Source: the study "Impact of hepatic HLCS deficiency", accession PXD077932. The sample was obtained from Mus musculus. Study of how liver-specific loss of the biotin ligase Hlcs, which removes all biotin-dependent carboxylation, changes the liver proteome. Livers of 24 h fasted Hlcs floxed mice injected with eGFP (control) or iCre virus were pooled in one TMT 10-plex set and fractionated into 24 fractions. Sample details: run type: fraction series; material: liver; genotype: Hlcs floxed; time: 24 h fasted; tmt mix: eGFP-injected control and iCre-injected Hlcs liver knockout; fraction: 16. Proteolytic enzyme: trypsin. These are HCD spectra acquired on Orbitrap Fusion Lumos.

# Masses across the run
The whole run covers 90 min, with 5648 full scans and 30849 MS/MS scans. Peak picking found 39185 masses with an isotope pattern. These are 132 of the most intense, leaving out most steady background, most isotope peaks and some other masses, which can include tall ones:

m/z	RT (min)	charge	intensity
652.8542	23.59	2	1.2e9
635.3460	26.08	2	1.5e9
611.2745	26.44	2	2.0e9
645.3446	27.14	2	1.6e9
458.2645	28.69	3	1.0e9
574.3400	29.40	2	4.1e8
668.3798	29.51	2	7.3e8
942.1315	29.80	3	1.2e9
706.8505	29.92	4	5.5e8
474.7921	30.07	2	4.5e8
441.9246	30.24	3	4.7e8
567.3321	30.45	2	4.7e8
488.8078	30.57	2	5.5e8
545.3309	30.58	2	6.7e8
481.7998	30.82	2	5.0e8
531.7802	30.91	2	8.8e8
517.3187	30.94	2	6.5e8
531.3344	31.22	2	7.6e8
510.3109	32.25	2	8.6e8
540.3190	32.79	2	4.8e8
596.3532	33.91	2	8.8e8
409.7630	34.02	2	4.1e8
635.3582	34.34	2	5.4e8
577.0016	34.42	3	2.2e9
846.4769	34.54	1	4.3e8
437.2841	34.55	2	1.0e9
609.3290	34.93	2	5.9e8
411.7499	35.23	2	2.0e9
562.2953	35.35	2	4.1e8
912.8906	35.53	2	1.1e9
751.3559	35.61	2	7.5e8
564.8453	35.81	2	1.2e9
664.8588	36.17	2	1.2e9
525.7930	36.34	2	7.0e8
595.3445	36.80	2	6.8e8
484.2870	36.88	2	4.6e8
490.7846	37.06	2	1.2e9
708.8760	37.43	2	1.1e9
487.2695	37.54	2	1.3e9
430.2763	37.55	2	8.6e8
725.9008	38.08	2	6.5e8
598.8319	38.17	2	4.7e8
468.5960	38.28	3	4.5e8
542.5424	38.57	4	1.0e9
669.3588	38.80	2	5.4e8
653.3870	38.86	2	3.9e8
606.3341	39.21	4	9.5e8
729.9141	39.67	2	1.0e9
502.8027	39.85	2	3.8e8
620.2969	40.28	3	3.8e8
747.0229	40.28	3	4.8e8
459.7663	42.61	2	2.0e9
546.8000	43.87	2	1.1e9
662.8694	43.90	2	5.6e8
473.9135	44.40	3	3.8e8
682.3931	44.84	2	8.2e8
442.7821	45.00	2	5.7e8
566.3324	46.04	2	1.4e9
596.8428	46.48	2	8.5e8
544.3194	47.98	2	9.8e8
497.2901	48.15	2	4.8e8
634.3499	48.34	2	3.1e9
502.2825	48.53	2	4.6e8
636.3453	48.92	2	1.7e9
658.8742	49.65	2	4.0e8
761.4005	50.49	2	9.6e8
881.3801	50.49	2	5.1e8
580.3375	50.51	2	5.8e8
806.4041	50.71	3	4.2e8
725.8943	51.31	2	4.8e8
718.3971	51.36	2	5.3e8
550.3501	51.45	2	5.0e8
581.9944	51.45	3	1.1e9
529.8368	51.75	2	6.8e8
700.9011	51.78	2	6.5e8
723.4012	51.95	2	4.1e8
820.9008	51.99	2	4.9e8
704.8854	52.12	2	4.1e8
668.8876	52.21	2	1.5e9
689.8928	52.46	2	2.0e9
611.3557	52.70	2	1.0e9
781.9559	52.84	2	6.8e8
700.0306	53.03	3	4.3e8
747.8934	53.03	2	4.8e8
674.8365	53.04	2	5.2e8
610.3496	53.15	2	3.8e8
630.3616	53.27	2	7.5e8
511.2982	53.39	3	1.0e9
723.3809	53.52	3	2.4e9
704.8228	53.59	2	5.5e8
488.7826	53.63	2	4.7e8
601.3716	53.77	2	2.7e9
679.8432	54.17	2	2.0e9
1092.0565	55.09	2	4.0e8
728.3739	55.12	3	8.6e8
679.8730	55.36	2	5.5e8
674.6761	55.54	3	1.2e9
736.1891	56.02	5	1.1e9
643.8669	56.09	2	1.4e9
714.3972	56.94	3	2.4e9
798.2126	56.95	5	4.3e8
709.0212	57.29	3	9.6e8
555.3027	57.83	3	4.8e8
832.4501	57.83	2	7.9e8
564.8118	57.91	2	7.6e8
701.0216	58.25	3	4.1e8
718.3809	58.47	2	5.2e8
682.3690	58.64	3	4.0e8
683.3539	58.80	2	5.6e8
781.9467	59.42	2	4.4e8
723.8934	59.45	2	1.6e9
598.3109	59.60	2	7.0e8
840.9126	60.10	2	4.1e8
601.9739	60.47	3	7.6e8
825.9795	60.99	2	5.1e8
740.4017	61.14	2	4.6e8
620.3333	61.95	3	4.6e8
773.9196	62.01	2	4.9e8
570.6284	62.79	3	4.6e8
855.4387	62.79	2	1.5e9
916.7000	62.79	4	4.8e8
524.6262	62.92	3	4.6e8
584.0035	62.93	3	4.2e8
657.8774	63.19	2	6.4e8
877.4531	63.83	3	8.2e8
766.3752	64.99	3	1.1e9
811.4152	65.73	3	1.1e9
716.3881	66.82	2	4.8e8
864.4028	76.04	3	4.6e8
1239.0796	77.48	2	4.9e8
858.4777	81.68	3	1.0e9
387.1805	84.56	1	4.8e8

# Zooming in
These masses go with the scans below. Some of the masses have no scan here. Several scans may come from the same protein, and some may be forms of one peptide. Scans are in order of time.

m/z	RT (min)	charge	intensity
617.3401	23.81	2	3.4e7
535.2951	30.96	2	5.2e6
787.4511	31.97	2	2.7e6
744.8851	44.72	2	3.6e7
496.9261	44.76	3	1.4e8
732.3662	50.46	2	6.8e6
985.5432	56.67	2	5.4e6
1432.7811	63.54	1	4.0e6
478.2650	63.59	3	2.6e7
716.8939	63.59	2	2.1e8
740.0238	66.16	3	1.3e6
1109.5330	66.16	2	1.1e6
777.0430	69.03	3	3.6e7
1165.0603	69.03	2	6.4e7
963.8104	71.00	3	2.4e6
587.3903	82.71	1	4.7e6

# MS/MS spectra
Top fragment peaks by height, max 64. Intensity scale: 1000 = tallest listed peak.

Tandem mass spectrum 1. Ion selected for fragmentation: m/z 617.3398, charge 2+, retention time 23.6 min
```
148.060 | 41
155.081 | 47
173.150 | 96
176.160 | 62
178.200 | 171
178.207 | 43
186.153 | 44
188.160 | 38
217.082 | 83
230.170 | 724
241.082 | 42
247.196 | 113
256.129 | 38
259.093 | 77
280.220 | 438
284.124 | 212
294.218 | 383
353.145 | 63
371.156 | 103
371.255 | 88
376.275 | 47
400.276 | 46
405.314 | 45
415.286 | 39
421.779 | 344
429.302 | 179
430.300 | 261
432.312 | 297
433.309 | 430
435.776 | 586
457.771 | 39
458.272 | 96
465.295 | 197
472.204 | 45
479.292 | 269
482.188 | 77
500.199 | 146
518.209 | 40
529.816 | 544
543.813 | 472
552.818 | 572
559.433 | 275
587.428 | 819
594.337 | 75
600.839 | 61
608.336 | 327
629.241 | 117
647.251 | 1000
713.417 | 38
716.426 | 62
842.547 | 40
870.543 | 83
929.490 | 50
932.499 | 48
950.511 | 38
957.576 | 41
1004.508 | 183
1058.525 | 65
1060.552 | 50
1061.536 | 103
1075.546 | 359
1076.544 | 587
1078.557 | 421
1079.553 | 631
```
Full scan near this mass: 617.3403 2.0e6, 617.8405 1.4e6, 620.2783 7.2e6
Match: (+229.16)-K(+229.16)PGESEE
Assignment confidence: high, 90%
Protein: T-complex protein 1 subunit epsilon (Cct5, P80316)
Identified fragments: 148.060 y_1, 230.170 tag ion, 259.093 y_2-H2O, 284.124 int PGE, 371.156 int PGES, 435.776 b_4(2+), 479.292 b_5(2+), 500.199 int PGESE, 543.813 b_6(2+), 559.433 a_1, 587.428 b_1, 608.336 precursor-H2O(2+), 629.241 y_6-H2O, 647.251 y_6, 842.547 a_4, 870.543 b_4, 957.576 b_5

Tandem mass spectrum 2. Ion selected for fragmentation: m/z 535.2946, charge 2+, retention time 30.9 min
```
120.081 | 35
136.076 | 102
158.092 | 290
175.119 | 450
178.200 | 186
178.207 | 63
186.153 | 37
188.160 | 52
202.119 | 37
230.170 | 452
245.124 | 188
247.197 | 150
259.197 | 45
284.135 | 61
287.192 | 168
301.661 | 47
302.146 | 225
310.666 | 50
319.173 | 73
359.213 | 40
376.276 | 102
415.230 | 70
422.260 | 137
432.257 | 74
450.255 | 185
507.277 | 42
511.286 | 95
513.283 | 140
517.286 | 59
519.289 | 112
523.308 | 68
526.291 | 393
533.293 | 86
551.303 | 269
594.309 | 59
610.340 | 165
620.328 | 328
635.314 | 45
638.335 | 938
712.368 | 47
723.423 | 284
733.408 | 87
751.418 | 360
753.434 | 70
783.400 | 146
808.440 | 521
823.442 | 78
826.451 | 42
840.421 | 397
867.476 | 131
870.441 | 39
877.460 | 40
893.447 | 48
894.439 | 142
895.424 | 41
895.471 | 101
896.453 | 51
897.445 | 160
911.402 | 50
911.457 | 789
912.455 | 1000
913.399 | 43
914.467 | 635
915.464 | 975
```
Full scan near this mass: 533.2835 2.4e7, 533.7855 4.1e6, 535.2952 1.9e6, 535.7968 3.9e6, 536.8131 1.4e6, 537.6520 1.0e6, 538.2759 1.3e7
Match: (+229.16)-GYTSLGSR
Assignment confidence: very high, 99%
Protein: FAD synthase (Flad1, Q8R123)
Identified fragments: 136.076 imm Y, 158.092 y_1-NH3, 175.119 y_1, 230.170 tag ion, 245.124 y_2-NH3, 259.197 a_1, 287.192 b_1, 302.146 y_3-NH3, 319.173 y_3, 415.230 y_4-NH3, 422.260 a_2, 432.257 y_4, 450.255 b_2, 519.289 y_5, 523.308 a_3, 526.291 precursor-H2O(2+), 533.293 b_3-H2O, 551.303 b_3, 610.340 a_4, 638.335 b_4, 723.423 a_5, 733.408 b_5-H2O, 751.418 b_5, 783.400 y_7, 808.440 b_6, 867.476 a_7, 877.460 b_7-H2O, 895.471 b_7

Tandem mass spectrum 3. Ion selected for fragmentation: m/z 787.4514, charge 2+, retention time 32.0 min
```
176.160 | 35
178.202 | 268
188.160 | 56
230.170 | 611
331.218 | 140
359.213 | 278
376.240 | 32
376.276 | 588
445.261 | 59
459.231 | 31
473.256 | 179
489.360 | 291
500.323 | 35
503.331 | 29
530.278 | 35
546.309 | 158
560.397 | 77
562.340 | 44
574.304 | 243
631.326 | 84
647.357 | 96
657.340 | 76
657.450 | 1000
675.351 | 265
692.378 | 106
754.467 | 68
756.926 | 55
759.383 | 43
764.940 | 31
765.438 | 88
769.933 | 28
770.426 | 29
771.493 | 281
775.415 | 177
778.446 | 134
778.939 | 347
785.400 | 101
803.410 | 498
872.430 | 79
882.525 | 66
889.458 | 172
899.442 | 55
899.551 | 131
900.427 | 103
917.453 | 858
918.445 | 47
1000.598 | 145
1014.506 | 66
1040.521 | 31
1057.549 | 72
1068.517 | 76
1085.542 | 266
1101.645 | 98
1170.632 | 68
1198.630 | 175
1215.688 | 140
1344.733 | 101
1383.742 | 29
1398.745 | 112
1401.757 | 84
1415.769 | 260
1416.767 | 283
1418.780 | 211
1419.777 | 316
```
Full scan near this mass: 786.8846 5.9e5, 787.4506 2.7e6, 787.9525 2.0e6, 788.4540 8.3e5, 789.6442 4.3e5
Match: (+229.16)-ENTTQNPALK(+229.16)
Assignment confidence: very high, 99%
Protein: FAD synthase (Flad1, Q8R123)
Identified fragments: 230.170 tag ion, 331.218 a_1, 359.213 b_1, 376.276 y_1, 445.261 a_2, 473.256 b_2, 489.360 y_2, 546.309 a_3, 560.397 y_3, 574.304 b_3, 647.357 a_4, 657.340 b_4-H2O, 657.450 y_4, 675.351 b_4, 754.467 y_5-NH3, 771.493 y_5, 775.415 a_5, 778.446 precursor-H2O(2+), 778.939 precursor-NH3(2+), 785.400 b_5-H2O, 803.410 b_5, 882.525 y_6-NH3, 889.458 a_6, 899.442 b_6-H2O, 899.551 y_6, 900.427 b_6-NH3, 917.453 b_6, 1000.598 y_7, 1014.506 b_7, 1057.549 a_8, 1068.517 b_8-NH3, 1085.542 b_8, 1101.645 y_8, 1170.632 a_9, 1198.630 b_9, 1215.688 y_9

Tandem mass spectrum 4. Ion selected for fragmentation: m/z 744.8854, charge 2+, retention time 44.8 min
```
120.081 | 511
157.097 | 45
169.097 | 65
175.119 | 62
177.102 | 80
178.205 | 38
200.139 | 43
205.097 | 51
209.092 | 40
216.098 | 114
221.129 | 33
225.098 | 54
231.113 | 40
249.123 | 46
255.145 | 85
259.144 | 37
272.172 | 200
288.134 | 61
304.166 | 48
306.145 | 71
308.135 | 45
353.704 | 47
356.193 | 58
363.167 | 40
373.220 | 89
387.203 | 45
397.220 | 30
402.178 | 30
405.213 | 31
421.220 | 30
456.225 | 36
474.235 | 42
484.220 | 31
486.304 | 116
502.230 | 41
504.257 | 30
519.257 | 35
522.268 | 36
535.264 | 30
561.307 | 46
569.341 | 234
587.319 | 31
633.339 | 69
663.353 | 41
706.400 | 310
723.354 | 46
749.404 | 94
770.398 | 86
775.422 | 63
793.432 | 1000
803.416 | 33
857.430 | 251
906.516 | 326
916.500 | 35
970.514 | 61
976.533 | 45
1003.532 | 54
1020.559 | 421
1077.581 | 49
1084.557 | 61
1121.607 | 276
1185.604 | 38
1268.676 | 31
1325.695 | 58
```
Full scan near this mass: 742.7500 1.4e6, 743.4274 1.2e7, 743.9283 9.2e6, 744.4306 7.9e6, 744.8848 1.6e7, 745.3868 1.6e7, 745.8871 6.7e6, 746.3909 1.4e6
Match: VGFTNISHM(+15.99)LTPR
Assignment confidence: very high, 99%
Protein: Dimethylglycine dehydrogenase, mitochondrial (Dmgdh, Q9DBT9)
Identified fragments: 120.081 imm F, 157.097 b_2, 175.119 y_1, 255.145 y_2-NH3, 272.172 y_2, 288.134 int GFT-H2O, 304.166 b_3, 306.145 int GFT, 356.193 y_3-NH3, 363.167 int FTN, 373.220 y_3, 387.203 b_4-H2O, 405.213 b_4, 486.304 y_4, 519.257 b_5, 569.341 y_5-CH4SO, 633.339 y_5, 706.400 y_6-CH4SO, 770.398 y_6, 793.432 y_7-CH4SO, 857.430 y_7, 906.516 y_8-CH4SO, 970.514 y_8, 1020.559 y_9-CH4SO, 1084.557 y_9, 1121.607 y_10-CH4SO, 1185.604 y_10, 1268.676 y_11-CH4SO, 1325.695 y_12-CH4SO

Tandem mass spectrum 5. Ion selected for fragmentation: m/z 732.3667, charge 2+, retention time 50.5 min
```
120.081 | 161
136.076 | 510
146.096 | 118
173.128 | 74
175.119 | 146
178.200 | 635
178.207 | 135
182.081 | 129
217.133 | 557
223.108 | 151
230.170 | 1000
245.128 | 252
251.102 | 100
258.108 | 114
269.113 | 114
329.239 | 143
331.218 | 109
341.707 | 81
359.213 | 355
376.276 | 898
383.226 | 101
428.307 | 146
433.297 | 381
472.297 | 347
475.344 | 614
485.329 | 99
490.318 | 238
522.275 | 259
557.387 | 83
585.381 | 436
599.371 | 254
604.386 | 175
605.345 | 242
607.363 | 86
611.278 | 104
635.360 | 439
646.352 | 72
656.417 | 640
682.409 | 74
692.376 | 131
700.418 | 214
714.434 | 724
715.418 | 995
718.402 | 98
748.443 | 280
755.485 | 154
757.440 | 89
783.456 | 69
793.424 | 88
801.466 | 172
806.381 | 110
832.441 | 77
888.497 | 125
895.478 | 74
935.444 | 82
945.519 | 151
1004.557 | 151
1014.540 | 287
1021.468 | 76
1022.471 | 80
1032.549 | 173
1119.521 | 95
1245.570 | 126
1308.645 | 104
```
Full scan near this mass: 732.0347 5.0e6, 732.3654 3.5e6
Match: (+229.16)-VVGNTTSGSYSY
Assignment confidence: very high, 99%
Protein: Dimethylglycine dehydrogenase, mitochondrial (Dmgdh, Q9DBT9)
Identified fragments: 136.076 imm Y, 182.081 y_1, 230.170 tag ion, 251.102 y_2-H2O, 269.113 y_2, 329.239 b_1, 428.307 b_2, 485.329 b_3, 599.371 b_4, 682.409 b_5-H2O, 700.418 b_5, 783.456 b_6-H2O, 801.466 b_6, 888.497 b_7, 945.519 b_8, 1004.557 a_9, 1014.540 b_9-H2O, 1032.549 b_9

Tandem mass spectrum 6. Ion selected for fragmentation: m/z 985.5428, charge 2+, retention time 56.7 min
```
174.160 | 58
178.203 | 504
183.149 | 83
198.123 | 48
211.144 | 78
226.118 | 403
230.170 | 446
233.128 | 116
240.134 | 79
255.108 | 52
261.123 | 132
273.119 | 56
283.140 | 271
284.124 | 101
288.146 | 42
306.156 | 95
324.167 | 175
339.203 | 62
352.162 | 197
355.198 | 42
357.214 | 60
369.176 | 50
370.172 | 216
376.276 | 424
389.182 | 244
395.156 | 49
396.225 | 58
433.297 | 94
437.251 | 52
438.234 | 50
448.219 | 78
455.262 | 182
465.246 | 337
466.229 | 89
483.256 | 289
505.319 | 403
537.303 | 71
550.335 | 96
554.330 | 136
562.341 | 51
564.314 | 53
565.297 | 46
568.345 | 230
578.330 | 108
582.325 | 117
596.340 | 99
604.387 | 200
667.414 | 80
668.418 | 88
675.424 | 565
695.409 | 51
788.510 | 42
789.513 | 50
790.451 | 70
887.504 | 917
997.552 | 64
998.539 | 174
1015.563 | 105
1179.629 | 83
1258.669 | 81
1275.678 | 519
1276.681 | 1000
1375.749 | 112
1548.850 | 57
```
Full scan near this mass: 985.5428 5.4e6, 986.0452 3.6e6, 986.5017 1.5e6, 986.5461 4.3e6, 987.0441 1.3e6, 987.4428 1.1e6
Match: LPQGSLVPYQPDAVEK(+229.16)
Assignment confidence: very high, 99%
Protein: FAD synthase (Flad1, Q8R123)
Identified fragments: 183.149 a_2, 198.123 int PQ-CO, 211.144 b_2, 226.118 int PQ, 230.170 tag ion, 233.128 int PY-CO, 255.108 int QGS-H2O, 261.123 int PY, 273.119 int QGS, 283.140 int PQG, 284.124 int PDA, 339.203 b_3, 357.214 int GSLV, 370.172 int PQGS, 376.276 y_1, 389.182 int PYQ, 396.225 b_4, 455.262 a_5, 465.246 b_5-H2O, 466.229 b_5-NH3, 483.256 b_5, 505.319 y_2, 568.345 a_6, 578.330 b_6-H2O, 582.325 int PQGSLV, 596.340 b_6, 604.387 y_3, 667.414 a_7, 675.424 y_4, 695.409 b_7, 790.451 y_5, 887.504 y_6, 997.552 y_7-H2O, 998.539 y_7-NH3, 1015.563 y_7, 1275.678 y_9

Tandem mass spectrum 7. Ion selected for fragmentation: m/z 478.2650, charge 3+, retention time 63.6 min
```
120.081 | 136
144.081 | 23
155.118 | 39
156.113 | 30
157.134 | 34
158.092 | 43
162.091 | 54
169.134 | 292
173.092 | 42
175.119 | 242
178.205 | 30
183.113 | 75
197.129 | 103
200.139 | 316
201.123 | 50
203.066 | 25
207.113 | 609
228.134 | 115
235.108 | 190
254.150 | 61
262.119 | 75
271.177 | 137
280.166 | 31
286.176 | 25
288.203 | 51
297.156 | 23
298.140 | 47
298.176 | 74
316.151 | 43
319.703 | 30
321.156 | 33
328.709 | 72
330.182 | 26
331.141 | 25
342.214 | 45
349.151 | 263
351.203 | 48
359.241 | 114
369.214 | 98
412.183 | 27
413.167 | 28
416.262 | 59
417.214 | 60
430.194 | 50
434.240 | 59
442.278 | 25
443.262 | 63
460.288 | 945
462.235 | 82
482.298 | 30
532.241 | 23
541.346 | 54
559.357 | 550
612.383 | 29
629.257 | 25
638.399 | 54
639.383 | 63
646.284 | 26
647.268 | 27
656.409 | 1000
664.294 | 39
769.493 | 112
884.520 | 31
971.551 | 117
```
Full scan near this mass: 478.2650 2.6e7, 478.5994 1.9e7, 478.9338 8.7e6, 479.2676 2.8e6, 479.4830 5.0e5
Match: SFNISDIPVTAIR
Assignment confidence: very high, 99%
Protein: Dimethylglycine dehydrogenase, mitochondrial (Dmgdh, Q9DBT9)
Identified fragments: 120.081 imm F, 158.092 y_1-NH3, 169.134 int PV-CO, 173.092 int TA, 175.119 y_1, 183.113 int IS-H2O, 197.129 int PV, 200.139 int NI-CO, 201.123 int IS, 203.066 int SD, 207.113 a_2, 228.134 int NI, 235.108 b_2, 262.119 int FN, 271.177 y_2-NH3, 280.166 int PVT-H2O, 286.176 int TAI, 288.203 y_2, 298.140 int ISD-H2O, 298.176 int PVT, 316.151 int ISD, 319.703 y_6-H2O(2+), 321.156 a_3, 328.709 y_6(2+), 331.141 b_3-H2O, 342.214 y_3-NH3, 349.151 b_3, 359.241 y_3, 369.214 int PVTA, 430.194 int NISD, 434.240 a_4, 442.278 y_4-H2O, 443.262 y_4-NH3, 460.288 y_4, 462.235 b_4, 482.298 int PVTAI, 532.241 b_5-NH3, 541.346 y_5-H2O, 559.357 y_5, 638.399 y_6-H2O, 639.383 y_6-NH3, 646.284 b_6-H2O, 647.268 b_6-NH3, 656.409 y_6, 664.294 b_6, 769.493 y_7, 884.520 y_8, 971.551 y_9

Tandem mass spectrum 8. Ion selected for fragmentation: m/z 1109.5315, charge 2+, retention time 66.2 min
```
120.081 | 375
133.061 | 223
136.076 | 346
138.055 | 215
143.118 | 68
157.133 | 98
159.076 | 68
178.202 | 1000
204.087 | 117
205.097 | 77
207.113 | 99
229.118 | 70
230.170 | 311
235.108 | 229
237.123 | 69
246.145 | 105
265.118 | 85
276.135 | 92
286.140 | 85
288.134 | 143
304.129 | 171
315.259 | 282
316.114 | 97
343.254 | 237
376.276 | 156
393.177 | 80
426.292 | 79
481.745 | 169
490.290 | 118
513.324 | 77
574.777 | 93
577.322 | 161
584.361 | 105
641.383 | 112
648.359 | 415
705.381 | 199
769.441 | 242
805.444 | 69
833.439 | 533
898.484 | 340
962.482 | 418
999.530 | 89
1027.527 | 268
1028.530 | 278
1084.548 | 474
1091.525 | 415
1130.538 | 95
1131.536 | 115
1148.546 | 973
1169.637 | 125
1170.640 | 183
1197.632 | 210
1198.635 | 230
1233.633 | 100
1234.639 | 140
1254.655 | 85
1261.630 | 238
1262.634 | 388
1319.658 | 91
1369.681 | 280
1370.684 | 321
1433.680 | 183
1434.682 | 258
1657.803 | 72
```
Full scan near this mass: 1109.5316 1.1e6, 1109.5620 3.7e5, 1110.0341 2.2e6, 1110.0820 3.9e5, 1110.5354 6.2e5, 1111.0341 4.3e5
Match: (+229.16)-IM(+15.99)SAGQEEGIGDFGTYALN
Assignment confidence: very high, 99%
Protein: Dimethylglycine dehydrogenase, mitochondrial (Dmgdh, Q9DBT9)
Identified fragments: 120.081 imm F, 133.061 y_1, 136.076 imm Y, 159.076 int SA, 205.097 int FG, 207.113 int YA-CO, 229.118 y_2-NH3, 230.170 tag ion, 235.108 int YA, 237.123 int TY-CO, 246.145 y_2, 265.118 int TY, 286.140 int IGD, 315.259 a_1, 316.114 int EEG, 343.254 b_1, 393.177 int GTYA, 426.292 b_2-CH4SO, 490.290 b_2, 513.324 b_3-CH4SO, 577.322 b_3, 584.361 b_4-CH4SO, 641.383 b_5-CH4SO, 648.359 b_4, 705.381 b_5, 769.441 b_6-CH4SO, 805.444 a_6, 833.439 b_6, 898.484 b_7-CH4SO, 962.482 b_7, 1027.527 b_8-CH4SO, 1028.530 b_8-CH4SO+i, 1084.548 b_9-CH4SO, 1091.525 b_8, 1130.538 b_9-H2O, 1131.536 b_9-H2O+i, 1148.546 b_9, 1197.632 b_10-CH4SO, 1198.635 b_10-CH4SO+i, 1233.633 a_10, 1234.639 a_10+i, 1254.655 b_11-CH4SO, 1261.630 b_10, 1369.681 b_12-CH4SO, 1370.684 b_12-CH4SO+i, 1433.680 b_12, 1434.682 b_12+i

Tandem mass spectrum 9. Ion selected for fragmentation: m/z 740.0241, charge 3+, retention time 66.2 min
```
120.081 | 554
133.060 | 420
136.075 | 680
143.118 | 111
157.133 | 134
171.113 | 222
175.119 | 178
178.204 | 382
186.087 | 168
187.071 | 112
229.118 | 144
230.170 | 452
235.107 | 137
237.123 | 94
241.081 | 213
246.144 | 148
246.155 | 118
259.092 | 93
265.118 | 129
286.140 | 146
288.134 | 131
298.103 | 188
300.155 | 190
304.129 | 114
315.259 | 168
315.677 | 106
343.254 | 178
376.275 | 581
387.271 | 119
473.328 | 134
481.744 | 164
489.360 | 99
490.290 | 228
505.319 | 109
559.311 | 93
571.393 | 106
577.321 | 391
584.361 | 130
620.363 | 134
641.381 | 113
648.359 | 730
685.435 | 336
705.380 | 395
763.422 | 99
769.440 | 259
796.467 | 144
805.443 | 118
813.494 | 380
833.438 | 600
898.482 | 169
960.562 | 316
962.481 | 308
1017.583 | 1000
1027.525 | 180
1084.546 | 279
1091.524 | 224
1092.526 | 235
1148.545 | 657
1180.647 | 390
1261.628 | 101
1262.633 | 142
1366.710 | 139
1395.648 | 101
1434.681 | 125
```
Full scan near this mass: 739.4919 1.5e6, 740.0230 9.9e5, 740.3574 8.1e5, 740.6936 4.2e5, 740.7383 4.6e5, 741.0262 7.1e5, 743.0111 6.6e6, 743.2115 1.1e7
The same neutral mass as scan 8, in a different charge state and at about the same time. Recurring here: that scan's b_5, b_6, b_7, b_8, b_9, b_10, y_1 and y_2.
Match: (+229.16)-IM(+15.99)SAGQEEGIGDFGTYALN
Assignment confidence: very high, 99%
Protein: Dimethylglycine dehydrogenase, mitochondrial (Dmgdh, Q9DBT9)
Identified fragments: 120.081 imm F, 133.060 y_1, 136.075 imm Y, 229.118 y_2-NH3, 230.170 tag ion, 246.144 y_2, 286.140 int IGD, 300.155 y_3-NH3, 315.259 a_1, 343.254 b_1, 490.290 b_2, 559.311 b_3-H2O, 577.321 b_3, 584.361 b_4-CH4SO, 620.363 a_4, 641.381 b_5-CH4SO, 648.359 b_4, 705.380 b_5, 769.440 b_6-CH4SO, 805.443 a_6, 833.438 b_6, 898.482 b_7-CH4SO, 962.481 b_7, 1027.525 b_8-CH4SO, 1084.546 b_9-CH4SO, 1091.524 b_8, 1092.526 b_8+i, 1148.545 b_9, 1261.628 b_10, 1262.633 b_10+i

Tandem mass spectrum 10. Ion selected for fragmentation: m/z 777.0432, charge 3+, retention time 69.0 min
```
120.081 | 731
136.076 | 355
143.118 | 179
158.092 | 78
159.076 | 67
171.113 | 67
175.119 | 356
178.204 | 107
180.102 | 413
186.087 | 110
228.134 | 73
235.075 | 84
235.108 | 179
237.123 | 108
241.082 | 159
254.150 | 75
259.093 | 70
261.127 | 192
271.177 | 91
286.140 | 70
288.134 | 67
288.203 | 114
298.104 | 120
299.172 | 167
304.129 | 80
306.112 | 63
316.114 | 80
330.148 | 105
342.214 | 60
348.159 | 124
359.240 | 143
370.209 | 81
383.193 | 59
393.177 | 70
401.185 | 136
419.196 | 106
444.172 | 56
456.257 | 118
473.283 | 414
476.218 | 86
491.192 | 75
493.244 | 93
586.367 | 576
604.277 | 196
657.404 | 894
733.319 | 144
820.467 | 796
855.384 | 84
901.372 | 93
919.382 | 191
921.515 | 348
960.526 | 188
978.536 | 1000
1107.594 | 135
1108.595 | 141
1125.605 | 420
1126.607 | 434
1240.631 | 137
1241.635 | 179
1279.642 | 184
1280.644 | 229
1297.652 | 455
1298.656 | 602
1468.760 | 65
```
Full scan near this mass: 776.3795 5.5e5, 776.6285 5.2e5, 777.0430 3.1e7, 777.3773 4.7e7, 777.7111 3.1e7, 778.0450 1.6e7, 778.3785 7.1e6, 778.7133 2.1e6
Match: IM(+15.99)SAGQEEGIGDFGTYALNALR
Assignment confidence: very high, 99%
Protein: Dimethylglycine dehydrogenase, mitochondrial (Dmgdh, Q9DBT9)
Identified fragments: 120.081 imm F, 136.076 imm Y, 143.118 int GI-CO, 158.092 y_1-NH3, 159.076 int SA, 171.113 int GI, 175.119 y_1, 186.087 int GQ, 228.134 int LN, 235.075 int M(+15.99)S, 235.108 int YA, 241.082 int EE-H2O, 259.093 int EE, 261.127 b_2, 271.177 y_2-NH3, 286.140 int IGD, 288.203 y_2, 298.104 int EEG-H2O, 299.172 int ALN, 306.112 int M(+15.99)SA, 316.114 int EEG, 330.148 b_3-H2O, 342.214 y_3-NH3, 348.159 b_3, 359.240 y_3, 370.209 int ALNA, 393.177 int GTYA, 401.185 b_4-H2O, 419.196 b_4, 444.172 int GQEE, 456.257 y_4-NH3, 473.283 y_4, 476.218 b_5, 586.367 y_5, 604.277 b_6, 657.404 y_6, 733.319 b_7, 820.467 y_7, 855.384 b_9-CH4SO, 901.372 b_9-H2O, 919.382 b_9, 921.515 y_8, 960.526 y_9-H2O, 978.536 y_9, 1107.594 y_10-H2O, 1108.595 y_10-H2O+i, 1125.605 y_10, 1126.607 y_10+i, 1240.631 y_11, 1241.635 y_11+i, 1279.642 y_12-H2O, 1280.644 y_12-H2O+i, 1297.652 y_12, 1298.656 y_12+i

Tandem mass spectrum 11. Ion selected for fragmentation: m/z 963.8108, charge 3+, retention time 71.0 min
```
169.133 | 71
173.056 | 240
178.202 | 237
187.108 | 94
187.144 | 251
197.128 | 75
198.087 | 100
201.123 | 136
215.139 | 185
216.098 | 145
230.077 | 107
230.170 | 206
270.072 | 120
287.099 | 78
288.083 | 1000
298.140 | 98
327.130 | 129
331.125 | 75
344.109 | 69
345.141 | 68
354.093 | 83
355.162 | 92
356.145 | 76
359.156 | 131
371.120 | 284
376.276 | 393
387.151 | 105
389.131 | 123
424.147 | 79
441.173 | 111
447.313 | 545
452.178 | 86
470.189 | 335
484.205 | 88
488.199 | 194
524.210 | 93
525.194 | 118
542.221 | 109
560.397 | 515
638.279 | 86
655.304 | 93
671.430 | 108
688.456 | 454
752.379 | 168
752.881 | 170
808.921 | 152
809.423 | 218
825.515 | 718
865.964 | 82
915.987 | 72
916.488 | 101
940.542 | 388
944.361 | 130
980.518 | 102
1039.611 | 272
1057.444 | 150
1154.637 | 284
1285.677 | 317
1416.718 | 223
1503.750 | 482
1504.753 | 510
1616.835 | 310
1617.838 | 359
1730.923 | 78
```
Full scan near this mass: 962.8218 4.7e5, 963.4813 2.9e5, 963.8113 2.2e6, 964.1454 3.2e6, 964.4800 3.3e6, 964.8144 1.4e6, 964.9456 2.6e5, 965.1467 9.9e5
Match: DGDVTITNDGATILSMMDVDHQIAK(+229.16)
Assignment confidence: very high, 99%
Protein: T-complex protein 1 subunit epsilon (Cct5, P80316)
Identified fragments: 173.056 b_2, 187.144 int TI-CO, 197.128 int TI-H2O, 198.087 int TN-H2O, 201.123 int VT, 215.139 int TI, 216.098 int TN, 230.077 int ND, 230.170 tag ion, 270.072 b_3-H2O, 287.099 int NDG, 288.083 b_3, 331.125 int TND, 345.141 int DGAT, 359.156 a_4, 376.276 y_1, 387.151 b_4, 447.313 y_2, 470.189 b_5-H2O, 488.199 b_5, 560.397 y_3, 671.430 y_4-NH3, 688.456 y_4, 752.379 y_11(2+), 752.881 y_11(2+)+i, 808.921 y_12(2+), 809.423 y_12(2+)+i, 825.515 y_5, 915.987 y_14(2+), 916.488 y_14(2+)+i, 940.542 y_6, 1039.611 y_7, 1154.637 y_8, 1285.677 y_9, 1416.718 y_10, 1503.750 y_11, 1504.753 y_11+i, 1616.835 y_12, 1617.838 y_12+i

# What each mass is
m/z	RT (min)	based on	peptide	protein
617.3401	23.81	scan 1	(+229.16)-K(+229.16)PGESEE	Cct5
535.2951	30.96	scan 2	(+229.16)-GYTSLGSR	Flad1
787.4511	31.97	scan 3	(+229.16)-ENTTQNPALK(+229.16)	Flad1
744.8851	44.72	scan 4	VGFTNISHM(+15.99)LTPR	Dmgdh
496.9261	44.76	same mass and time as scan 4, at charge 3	VGFTNISHM(+15.99)LTPR	Dmgdh
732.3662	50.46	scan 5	(+229.16)-VVGNTTSGSYSY	Dmgdh
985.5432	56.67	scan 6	LPQGSLVPYQPDAVEK(+229.16)	Flad1
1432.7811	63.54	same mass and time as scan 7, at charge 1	SFNISDIPVTAIR	Dmgdh
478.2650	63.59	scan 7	SFNISDIPVTAIR	Dmgdh
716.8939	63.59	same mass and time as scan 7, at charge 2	SFNISDIPVTAIR	Dmgdh
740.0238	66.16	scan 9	(+229.16)-IM(+15.99)SAGQEEGIGDFGTYALN	Dmgdh
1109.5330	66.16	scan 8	(+229.16)-IM(+15.99)SAGQEEGIGDFGTYALN	Dmgdh
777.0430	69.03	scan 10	IM(+15.99)SAGQEEGIGDFGTYALNALR	Dmgdh
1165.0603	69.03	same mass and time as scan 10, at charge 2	IM(+15.99)SAGQEEGIGDFGTYALNALR	Dmgdh
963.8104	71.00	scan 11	DGDVTITNDGATILSMMDVDHQIAK(+229.16)	Cct5
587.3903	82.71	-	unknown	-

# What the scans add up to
- Scans 1 and 11: 2 peptides of T-complex protein 1 subunit epsilon (Cct5, P80316). These scans cover residues 65-89 and 535-541 of its 541 residues.
- Scans 2, 3 and 6: 3 peptides of FAD synthase (Flad1, Q8R123). These scans cover residues 251-266 and 448-465 of its 492 residues.
- Scans 4, 5, 7, 8, 9 and 10: 5 peptides of Dimethylglycine dehydrogenase, mitochondrial (Dmgdh, Q9DBT9). These scans cover residues 555-567, 654-666, 691-712 and 789-800 of its 869 residues.